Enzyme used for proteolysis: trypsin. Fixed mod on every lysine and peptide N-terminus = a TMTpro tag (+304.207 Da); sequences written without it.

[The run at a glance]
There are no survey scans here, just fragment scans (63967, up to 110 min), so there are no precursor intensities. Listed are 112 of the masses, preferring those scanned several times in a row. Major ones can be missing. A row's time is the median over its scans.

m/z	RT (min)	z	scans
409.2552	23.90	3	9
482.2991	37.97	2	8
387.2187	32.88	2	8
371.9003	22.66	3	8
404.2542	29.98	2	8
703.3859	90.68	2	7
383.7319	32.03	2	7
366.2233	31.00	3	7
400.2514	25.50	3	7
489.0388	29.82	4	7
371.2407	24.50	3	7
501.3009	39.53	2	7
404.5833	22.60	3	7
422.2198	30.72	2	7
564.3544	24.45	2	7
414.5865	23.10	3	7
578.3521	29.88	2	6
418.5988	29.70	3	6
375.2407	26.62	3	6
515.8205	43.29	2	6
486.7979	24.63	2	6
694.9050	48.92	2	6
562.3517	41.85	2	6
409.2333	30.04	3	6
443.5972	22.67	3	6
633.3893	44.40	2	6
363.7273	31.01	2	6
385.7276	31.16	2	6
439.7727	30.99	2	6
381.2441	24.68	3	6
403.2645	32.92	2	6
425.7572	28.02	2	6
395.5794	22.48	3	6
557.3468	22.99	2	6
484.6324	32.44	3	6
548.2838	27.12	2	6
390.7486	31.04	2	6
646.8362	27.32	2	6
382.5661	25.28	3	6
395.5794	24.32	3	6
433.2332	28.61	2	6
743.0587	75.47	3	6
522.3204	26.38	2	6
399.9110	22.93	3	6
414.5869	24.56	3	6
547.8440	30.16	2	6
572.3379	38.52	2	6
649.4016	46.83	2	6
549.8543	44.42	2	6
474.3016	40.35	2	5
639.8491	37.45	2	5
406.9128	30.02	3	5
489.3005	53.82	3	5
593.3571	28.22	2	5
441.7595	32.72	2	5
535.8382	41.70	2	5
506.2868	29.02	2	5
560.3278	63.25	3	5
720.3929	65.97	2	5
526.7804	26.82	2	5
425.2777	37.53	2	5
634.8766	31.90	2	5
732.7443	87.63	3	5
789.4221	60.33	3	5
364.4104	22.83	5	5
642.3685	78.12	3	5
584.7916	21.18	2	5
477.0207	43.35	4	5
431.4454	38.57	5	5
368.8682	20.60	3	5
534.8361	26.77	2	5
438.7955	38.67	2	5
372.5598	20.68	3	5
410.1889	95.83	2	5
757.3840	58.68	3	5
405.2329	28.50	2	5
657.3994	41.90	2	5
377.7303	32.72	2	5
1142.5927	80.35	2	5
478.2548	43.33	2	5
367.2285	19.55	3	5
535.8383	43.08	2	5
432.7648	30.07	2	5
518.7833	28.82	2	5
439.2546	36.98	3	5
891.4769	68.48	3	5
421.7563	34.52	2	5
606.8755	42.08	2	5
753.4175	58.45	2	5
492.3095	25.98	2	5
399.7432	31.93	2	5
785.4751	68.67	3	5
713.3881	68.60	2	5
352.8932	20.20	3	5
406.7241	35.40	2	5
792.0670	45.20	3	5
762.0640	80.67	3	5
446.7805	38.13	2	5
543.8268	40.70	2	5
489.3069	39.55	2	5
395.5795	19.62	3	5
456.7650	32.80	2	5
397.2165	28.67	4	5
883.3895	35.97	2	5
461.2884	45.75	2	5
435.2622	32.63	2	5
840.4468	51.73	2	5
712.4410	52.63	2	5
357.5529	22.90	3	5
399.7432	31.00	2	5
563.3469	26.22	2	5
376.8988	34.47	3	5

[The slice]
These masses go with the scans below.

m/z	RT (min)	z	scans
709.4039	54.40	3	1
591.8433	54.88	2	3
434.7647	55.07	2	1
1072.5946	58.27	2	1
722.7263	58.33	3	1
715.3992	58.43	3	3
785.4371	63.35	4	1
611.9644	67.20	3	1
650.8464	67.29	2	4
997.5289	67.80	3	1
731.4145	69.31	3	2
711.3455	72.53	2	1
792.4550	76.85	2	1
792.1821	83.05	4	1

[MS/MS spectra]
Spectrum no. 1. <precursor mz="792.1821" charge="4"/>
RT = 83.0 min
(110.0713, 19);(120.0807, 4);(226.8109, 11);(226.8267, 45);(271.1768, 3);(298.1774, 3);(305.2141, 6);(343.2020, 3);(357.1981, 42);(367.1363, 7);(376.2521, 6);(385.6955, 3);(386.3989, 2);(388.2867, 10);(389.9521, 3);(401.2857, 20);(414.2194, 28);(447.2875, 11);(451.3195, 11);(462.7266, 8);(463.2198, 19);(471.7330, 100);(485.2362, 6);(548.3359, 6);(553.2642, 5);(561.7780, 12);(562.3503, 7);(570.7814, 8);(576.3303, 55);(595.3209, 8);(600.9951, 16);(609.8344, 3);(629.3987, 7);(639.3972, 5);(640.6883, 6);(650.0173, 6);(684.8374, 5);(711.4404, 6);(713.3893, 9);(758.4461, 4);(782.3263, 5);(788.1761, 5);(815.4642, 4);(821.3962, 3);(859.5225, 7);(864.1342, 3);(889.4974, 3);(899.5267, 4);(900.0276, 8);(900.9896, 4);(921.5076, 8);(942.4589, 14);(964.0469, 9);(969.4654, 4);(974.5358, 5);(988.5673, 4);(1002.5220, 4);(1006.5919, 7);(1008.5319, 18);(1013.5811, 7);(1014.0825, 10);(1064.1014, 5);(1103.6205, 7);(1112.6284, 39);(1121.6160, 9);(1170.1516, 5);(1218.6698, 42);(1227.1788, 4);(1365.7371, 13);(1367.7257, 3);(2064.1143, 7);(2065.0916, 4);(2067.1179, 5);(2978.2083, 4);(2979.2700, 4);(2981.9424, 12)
Peptide call: AAEHNDPTVEKFPISYEIDILR [99%]
Peak identities: 110.0713: imm. H, 120.0807: imm. F, 271.1768: y2-NH3, 298.1774: PTV internal, 305.2141: intact tag, 357.1981: b4++, 367.1363: HND internal, 376.2521: b1, 401.2857: y3, 414.2194: b5++, 447.2875: b2, 462.7266: b6-H2O++, 463.2198: b6-NH3++, 471.7330: b6++, 548.3359: a3, 561.7780: b8-H2O++, 562.3503: EK internal, 570.7814: b8++, 576.3303: b3, 600.9951: b11+++, 609.8344: y10++, 629.3987: y5, 650.0173: b12+++, 684.8374: b10++, 713.3893: b4, 758.4461: y6, 859.5225: PTVEK internal, 864.1342: y19+++, 899.5267: y12++, 900.0276: y12++ isotope, 900.9896: b11++, 921.5076: y7, 942.4589: b6, 964.0469: y13++, 1006.5919: PTVEKF internal, 1008.5319: y8, 1013.5811: y14++, 1014.0825: y14++ isotope, 1064.1014: y15++, 1103.6205: y9-H2O, 1112.6284: y16++, 1121.6160: y9, 1170.1516: y17++, 1218.6698: y10, 1227.1788: y18++, 1365.7371: y11

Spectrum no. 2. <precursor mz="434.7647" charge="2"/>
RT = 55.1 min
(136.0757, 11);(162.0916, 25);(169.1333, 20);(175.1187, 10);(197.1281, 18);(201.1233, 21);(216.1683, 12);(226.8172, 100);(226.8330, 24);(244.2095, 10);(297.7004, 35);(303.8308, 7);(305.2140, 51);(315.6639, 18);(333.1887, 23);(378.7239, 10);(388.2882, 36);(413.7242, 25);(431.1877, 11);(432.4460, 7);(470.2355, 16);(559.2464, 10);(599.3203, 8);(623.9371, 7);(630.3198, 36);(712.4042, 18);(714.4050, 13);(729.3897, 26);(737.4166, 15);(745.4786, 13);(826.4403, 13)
Peptide call: unidentified

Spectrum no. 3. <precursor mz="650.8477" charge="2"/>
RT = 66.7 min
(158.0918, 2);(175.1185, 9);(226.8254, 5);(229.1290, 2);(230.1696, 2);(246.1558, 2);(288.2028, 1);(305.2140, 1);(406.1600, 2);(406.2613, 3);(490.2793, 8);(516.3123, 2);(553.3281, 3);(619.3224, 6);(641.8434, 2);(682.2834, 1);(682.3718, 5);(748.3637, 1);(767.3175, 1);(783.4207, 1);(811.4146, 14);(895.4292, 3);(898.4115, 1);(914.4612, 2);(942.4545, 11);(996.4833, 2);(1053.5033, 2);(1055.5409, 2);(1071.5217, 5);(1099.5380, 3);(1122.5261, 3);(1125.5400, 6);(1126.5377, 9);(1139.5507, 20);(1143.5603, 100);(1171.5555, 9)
Peptide call: TFEEMIAR [99%]
Peak identities: 158.0918: y1-NH3, 175.1185: y1, 229.1290: y2-NH3, 246.1558: y2, 305.2140: intact tag, 406.1600: FEE internal, 406.2613: b1, 490.2793: y4, 553.3281: b2, 619.3224: y5, 641.8434: prec-H2O++, 682.3718: b3, 748.3637: y6, 783.4207: a4, 811.4146: b4, 895.4292: y7, 914.4612: a5, 942.4545: b5, 1055.5409: b6

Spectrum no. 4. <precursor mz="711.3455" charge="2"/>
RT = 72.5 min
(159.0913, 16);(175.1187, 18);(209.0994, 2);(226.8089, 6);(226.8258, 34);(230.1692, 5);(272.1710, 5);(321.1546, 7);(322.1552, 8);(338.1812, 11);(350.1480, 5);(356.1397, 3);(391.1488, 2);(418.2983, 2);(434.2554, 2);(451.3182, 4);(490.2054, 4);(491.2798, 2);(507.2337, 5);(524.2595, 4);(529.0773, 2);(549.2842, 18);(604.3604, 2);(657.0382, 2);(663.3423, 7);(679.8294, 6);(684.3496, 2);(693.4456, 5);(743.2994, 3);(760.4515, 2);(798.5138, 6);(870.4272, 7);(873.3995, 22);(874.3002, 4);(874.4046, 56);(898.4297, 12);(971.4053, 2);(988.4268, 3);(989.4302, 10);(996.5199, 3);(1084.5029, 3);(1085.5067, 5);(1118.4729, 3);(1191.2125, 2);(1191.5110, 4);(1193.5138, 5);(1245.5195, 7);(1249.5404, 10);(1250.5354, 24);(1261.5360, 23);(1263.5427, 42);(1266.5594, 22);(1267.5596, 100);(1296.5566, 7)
Peptide call: EDYWWYR [99%]
Peak identities: 159.0913: imm. W, 175.1187: y1, 321.1546: y2-NH3, 338.1812: y2, 434.2554: b1, 507.2337: y3-NH3, 524.2595: y3, 549.2842: b2, 684.3496: a3, 870.4272: a4, 873.3995: y5, 898.4297: b4, 971.4053: y6-NH3, 988.4268: y6, 1084.5029: b5

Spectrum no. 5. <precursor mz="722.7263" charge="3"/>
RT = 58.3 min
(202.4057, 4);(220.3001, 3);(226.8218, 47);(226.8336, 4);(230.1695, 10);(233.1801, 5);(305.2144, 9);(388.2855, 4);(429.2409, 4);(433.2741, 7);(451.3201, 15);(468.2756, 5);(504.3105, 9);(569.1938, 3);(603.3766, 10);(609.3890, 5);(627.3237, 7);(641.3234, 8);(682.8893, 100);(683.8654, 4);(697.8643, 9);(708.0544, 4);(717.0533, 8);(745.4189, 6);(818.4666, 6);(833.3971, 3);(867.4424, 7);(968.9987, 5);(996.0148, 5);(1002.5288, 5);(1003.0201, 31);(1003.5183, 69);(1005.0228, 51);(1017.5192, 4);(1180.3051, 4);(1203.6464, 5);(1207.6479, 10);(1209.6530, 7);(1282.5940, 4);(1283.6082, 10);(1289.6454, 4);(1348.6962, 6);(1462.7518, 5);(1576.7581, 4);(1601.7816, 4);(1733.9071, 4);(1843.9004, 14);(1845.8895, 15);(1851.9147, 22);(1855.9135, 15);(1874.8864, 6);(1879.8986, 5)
Peptide call: QAVTNPENTIYSAK with a sodium ion in place of a proton (+21.982 Da); the site is not settled [40%]
Peak identities: 305.2144: intact tag, 433.2741: b1, 451.3201: y1, 504.3105: b2, 603.3766: b3, 609.3890: y3, 717.0533: prec-NH3+++, 818.4666: b5, 867.4424: y13++, 1348.6962: y9, 1462.7518: y10, 1733.9071: y13

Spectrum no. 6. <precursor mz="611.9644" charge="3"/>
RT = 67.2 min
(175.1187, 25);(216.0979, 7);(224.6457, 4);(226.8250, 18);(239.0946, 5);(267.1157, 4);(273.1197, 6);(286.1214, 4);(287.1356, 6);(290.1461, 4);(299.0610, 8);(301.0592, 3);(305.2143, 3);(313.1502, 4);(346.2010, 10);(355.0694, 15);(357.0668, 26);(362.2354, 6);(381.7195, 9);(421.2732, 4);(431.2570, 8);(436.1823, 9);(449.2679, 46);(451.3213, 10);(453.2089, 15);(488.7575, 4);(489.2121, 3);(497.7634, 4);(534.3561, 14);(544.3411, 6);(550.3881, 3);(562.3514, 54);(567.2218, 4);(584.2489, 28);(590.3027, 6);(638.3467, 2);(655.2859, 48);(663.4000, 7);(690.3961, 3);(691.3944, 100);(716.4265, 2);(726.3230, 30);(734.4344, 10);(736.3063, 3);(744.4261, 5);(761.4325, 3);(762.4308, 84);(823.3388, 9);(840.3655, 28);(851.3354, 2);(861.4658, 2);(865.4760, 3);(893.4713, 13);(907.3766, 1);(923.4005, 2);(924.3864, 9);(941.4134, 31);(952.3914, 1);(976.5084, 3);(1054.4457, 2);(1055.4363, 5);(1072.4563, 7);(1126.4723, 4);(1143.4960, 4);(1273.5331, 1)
Peptide call: GSIEAMTNAAMYDR [99%]
Peak identities: 175.1187: y1, 216.0979: TN internal, 273.1197: y2-NH3, 287.1356: TNA internal, 290.1461: y2, 305.2143: intact tag, 362.2354: b1, 421.2732: a2, 431.2570: b2-H2O, 436.1823: y3-NH3, 449.2679: b2, 453.2089: y3, 534.3561: a3, 544.3411: b3-H2O, 562.3514: b3, 567.2218: y4-NH3, 584.2489: y4, 655.2859: y5, 663.4000: a4, 691.3944: b4, 726.3230: y6, 734.4344: a5, 744.4261: b5-H2O, 762.4308: b5, 823.3388: y7-NH3, 840.3655: y7, 865.4760: a6, 893.4713: b6, 923.4005: y8-H2O, 924.3864: y8-NH3, 941.4134: y8, 976.5084: b7-H2O, 1054.4457: y9-H2O, 1055.4363: y9-NH3, 1072.4563: y9, 1126.4723: y10-NH3, 1143.4960: y10

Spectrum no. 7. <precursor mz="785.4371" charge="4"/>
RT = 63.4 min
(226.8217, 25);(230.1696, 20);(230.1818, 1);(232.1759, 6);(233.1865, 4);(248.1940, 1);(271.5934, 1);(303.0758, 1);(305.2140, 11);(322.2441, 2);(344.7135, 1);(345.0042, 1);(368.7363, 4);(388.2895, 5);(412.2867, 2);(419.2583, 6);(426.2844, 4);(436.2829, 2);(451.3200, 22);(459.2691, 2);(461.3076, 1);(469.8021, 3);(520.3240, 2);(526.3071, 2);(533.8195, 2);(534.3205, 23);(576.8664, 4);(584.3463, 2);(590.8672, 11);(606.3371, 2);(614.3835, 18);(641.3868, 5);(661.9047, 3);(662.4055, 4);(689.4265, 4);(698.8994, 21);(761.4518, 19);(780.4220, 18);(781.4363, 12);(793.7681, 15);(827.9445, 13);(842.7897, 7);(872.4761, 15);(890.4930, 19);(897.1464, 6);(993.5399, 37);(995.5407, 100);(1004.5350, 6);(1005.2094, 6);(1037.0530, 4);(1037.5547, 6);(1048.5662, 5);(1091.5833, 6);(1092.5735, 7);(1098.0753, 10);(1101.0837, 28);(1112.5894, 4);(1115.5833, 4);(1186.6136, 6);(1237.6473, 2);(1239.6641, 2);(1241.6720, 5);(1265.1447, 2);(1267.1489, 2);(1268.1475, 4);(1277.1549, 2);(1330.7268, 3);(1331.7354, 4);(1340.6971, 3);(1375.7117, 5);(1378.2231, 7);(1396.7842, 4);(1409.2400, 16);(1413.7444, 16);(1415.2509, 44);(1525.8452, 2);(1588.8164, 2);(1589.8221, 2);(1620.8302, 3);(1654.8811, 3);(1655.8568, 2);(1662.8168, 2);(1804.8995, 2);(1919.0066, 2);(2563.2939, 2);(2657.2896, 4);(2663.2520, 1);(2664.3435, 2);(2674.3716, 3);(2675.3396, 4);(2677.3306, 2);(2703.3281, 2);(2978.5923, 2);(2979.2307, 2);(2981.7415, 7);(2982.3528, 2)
Peptide call: NKSEIKDDEYNEFYK [90%]
Peak identities: 305.2140: intact tag, 419.2583: b1, 426.2844: b2++, 451.3200: y1, 469.8021: b3++, 534.3205: b4++, 590.8672: b5++, 614.3835: y2, 761.4518: y3, 872.4761: y4-H2O, 890.4930: y4, 1004.5350: y5

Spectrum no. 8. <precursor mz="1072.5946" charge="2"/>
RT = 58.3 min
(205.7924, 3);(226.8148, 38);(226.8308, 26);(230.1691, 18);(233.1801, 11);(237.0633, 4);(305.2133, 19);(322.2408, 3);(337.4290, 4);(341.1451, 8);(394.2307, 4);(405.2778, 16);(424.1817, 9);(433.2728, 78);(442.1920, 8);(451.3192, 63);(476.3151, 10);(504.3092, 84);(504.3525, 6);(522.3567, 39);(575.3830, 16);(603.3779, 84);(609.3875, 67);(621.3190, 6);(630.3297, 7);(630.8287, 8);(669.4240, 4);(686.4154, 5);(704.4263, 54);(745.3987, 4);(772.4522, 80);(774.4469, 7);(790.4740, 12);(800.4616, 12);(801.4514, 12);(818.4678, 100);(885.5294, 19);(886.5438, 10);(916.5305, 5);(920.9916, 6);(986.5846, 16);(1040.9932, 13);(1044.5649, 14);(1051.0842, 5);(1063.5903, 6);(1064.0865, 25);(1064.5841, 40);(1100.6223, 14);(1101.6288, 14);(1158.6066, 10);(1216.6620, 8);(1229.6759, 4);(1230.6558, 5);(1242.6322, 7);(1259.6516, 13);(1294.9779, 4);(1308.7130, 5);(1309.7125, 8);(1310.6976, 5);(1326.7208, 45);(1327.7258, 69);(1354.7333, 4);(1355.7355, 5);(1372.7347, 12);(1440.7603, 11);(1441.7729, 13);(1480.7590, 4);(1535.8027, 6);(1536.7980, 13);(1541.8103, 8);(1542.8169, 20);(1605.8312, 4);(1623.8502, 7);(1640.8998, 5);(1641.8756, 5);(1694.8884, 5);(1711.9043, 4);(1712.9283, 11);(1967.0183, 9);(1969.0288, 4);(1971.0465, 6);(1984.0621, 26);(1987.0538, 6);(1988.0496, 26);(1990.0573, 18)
Peptide call: QAVTNPENTIYSAK [99%]
Peak identities: 305.2133: intact tag, 341.1451: NPE internal, 405.2778: a1, 433.2728: b1, 442.1920: TNPE internal, 451.3192: y1, 476.3151: a2, 504.3092: b2, 522.3567: y2, 575.3830: a3, 603.3779: b3, 609.3875: y3, 686.4154: b4-H2O, 704.4263: b4, 772.4522: y4, 790.4740: a5, 800.4616: b5-H2O, 818.4678: b5, 885.5294: y5, 986.5846: y6, 1044.5649: b7, 1063.5903: prec-H2O++, 1064.0865: prec-NH3++, 1064.5841: prec-NH3++ isotope, 1100.6223: y7, 1101.6288: y7 isotope, 1158.6066: b8, 1229.6759: y8, 1242.6322: b9-NH3, 1259.6516: b9, 1308.7130: y9-H2O, 1309.7125: y9-H2O isotope, 1326.7208: y9, 1327.7258: y9 isotope, 1354.7333: b10-H2O, 1355.7355: b10-H2O isotope, 1372.7347: b10, 1440.7603: y10, 1441.7729: y10 isotope, 1535.8027: b11, 1541.8103: y11, 1623.8502: y12-NH3, 1694.8884: y13-NH3, 1711.9043: y13

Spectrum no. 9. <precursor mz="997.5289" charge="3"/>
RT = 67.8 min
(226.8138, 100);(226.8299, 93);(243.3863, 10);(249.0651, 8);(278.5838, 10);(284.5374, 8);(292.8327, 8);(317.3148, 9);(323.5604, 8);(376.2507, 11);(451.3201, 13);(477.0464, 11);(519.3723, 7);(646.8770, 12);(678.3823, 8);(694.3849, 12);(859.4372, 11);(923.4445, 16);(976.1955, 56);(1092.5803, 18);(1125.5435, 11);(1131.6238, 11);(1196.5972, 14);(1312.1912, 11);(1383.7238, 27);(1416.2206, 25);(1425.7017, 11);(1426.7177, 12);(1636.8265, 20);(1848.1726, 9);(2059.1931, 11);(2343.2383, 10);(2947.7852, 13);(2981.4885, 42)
Peptide call: AM[Oxidation]GLDDKPITQASTNEASIFTR [90%]
Peak identities: 376.2507: b1, 678.3823: b7++, 694.3849: y6, 923.4445: b6, 976.1955: prec-CH4SO+++, 1125.5435: y10, 1196.5972: y11, 1425.7017: y13

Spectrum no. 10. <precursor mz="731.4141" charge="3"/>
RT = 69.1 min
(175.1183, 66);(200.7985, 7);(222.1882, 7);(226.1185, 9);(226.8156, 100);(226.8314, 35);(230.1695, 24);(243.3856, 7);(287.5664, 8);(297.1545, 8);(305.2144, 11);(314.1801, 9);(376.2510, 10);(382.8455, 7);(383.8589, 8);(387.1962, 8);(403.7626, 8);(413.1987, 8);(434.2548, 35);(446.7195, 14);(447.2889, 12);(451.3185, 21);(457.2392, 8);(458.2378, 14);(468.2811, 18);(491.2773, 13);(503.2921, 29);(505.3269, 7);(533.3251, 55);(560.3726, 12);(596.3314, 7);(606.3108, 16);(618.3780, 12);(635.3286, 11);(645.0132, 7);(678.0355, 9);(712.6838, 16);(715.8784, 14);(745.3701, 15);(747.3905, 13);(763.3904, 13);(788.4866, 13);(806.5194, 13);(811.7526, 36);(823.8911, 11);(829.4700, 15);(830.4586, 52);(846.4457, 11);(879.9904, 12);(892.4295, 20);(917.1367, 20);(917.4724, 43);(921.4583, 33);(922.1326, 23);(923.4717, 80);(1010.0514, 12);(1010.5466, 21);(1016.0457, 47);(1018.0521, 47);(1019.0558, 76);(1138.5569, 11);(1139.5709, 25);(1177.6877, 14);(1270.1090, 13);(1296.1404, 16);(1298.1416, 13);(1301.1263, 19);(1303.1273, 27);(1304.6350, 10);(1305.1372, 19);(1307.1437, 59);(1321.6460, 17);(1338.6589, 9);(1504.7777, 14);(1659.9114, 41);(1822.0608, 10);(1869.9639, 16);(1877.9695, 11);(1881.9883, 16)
Peptide call: EVPQAWLEEAQKR [99%]
Peak identities: 175.1183: y1, 297.1545: PQA internal, 305.2144: intact tag, 403.7626: y4++, 434.2548: b1, 468.2811: y5++, 505.3269: a2, 533.3251: b2, 806.5194: y4, 829.4700: b5, 830.4586: y11++, 879.9904: y12++, 1177.6877: y7, 1659.9114: y11

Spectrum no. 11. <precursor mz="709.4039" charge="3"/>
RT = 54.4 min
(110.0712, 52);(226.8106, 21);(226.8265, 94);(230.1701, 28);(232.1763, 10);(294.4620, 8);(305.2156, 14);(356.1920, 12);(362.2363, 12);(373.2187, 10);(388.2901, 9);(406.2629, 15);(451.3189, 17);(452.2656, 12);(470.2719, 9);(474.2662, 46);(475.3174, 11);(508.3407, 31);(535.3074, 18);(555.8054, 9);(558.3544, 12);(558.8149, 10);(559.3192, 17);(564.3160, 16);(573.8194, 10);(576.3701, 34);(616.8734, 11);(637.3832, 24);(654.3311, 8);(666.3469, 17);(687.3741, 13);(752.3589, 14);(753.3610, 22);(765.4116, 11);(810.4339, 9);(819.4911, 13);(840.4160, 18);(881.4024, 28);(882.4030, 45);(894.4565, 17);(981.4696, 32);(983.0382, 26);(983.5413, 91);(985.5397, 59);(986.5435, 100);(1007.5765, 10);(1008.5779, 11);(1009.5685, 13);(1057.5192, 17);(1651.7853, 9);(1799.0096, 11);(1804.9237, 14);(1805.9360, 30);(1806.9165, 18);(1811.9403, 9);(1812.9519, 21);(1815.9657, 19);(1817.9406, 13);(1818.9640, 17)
Peptide call: TEMVEYKEGK [90%]
Peak identities: 305.2156: intact tag, 406.2629: b1, 451.3189: y1, 508.3407: y2, 535.3074: b2, 616.8734: y5++, 637.3832: y3, 666.3469: b3, 765.4116: b4, 894.4565: b5, 1057.5192: b6

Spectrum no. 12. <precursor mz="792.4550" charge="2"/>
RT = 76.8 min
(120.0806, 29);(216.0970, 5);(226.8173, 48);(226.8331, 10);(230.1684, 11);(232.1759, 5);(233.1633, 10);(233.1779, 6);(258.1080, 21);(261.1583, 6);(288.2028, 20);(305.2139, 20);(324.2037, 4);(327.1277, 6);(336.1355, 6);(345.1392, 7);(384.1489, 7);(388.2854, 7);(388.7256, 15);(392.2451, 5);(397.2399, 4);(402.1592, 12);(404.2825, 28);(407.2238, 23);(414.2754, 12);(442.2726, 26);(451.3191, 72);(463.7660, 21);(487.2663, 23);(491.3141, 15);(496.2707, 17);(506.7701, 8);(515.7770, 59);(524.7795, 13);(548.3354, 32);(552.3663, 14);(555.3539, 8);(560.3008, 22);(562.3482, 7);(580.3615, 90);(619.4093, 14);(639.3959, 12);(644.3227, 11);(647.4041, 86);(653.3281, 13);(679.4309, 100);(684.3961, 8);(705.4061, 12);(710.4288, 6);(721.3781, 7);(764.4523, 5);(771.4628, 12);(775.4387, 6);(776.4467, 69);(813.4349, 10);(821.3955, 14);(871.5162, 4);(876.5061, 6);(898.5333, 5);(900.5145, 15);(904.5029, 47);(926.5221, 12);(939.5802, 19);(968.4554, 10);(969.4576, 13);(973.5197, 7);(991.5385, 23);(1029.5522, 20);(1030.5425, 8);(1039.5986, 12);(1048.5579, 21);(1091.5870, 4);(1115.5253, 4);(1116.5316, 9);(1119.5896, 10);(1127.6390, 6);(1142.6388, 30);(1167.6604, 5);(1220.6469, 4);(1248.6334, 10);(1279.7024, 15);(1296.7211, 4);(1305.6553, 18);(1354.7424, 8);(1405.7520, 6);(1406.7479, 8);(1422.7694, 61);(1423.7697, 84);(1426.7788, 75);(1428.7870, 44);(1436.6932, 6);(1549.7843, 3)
Peptide call: HIEELIQELR [90%]
Peak identities: 288.2028: y2, 305.2139: intact tag, 414.2754: a1, 442.2726: b1, 463.7660: b5++, 506.7701: y8-NH3++, 555.3539: b2, 684.3961: b3, 705.4061: b9++, 771.4628: y6, 813.4349: b4, 898.5333: a5, 900.5145: y7, 926.5221: b5, 1029.5522: y8, 1039.5986: b6, 1142.6388: y9, 1167.6604: b7, 1279.7024: b8-NH3, 1296.7211: b8
Probably mixed in: VSGVEQSGAEGMFIVEK [z=3] - 451.3191: y1, 491.3141: b2, 548.3354: b3, 580.3615: y2, 647.4041: b4, 679.4309: y3, 776.4467: b5, 904.5029: b6, 939.5802: y5, 991.5385: b7, 1048.5579: b8, 1119.5896: b9, 1127.6390: y7, 1248.6334: b10, 1305.6553: b11, 1436.6932: b12

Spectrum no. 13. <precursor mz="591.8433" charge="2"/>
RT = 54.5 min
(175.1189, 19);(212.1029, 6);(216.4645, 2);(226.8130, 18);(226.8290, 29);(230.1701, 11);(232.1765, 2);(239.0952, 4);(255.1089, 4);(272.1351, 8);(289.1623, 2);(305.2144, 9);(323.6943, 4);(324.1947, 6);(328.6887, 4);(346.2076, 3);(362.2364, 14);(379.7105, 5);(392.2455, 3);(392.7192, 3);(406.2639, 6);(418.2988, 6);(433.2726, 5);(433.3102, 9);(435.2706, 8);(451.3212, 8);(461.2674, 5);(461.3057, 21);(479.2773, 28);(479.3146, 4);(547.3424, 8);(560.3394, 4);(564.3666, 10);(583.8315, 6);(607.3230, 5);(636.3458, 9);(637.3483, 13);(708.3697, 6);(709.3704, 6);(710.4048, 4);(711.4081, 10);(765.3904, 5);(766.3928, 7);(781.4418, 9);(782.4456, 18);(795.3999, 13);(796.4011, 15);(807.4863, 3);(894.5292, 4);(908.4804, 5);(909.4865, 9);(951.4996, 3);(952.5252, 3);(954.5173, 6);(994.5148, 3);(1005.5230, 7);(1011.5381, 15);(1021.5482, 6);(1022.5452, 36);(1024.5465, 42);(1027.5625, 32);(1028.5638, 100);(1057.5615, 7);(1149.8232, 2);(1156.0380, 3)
Peptide call: IEYAINR [90%]
Peak identities: 175.1189: y1, 272.1351: y2-NH3, 289.1623: y2, 305.2144: intact tag, 418.2988: b1, 547.3424: b2, 636.3458: y5, 710.4048: b3, 765.3904: y6, 781.4418: b4, 894.5292: b5

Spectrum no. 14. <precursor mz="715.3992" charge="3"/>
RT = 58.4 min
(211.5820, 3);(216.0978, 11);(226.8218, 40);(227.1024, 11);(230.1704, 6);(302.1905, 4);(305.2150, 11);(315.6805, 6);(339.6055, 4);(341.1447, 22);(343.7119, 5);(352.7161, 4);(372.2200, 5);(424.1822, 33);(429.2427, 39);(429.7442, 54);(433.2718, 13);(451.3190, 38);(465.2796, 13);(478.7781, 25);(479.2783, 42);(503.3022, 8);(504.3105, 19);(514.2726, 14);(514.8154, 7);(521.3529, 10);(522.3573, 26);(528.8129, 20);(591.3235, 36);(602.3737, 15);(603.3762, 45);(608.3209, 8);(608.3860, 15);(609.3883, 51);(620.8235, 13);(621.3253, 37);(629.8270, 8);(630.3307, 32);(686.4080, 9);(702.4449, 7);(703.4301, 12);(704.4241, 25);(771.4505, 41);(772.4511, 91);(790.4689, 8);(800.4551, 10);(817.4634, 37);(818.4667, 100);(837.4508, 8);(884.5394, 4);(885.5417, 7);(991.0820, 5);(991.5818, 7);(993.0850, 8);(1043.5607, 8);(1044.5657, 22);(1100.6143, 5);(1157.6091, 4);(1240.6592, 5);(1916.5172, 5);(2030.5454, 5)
The same neutral mass as scan 8, in a different charge state and at about the same time. Recurring here: that scan's b5, b7, y1, y2, y3, y4, y5 and y7.
Peptide call: QAVTNPENTIYSAK [99%]
Peak identities: 305.2150: intact tag, 341.1447: NPE internal, 433.2718: b1, 451.3190: y1, 504.3105: b2, 522.3573: y2, 603.3762: b3, 609.3883: y3, 686.4080: b4-H2O, 704.4241: b4, 772.4511: y4, 790.4689: a5, 800.4551: b5-H2O, 818.4667: b5, 885.5417: y5, 1044.5657: b7, 1100.6143: y7

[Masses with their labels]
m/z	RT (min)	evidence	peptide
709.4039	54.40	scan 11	TEMVEYKEGK
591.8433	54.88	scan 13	IEYAINR
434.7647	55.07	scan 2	unknown
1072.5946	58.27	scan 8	QAVTNPENTIYSAK
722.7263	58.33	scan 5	QAVTNPENTIYSAK with a sodium ion in place of a proton (+21.982 Da); the site is not settled (only a guess)
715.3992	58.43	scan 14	QAVTNPENTIYSAK
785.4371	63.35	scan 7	NKSEIKDDEYNEFYK
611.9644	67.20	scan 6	GSIEAMTNAAMYDR
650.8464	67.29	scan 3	TFEEMIAR
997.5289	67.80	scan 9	AM[Oxidation]GLDDKPITQASTNEASIFTR
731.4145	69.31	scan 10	EVPQAWLEEAQKR
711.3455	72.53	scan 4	EDYWWYR
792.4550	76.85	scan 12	HIEELIQELR
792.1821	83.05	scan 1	AAEHNDPTVEKFPISYEIDILR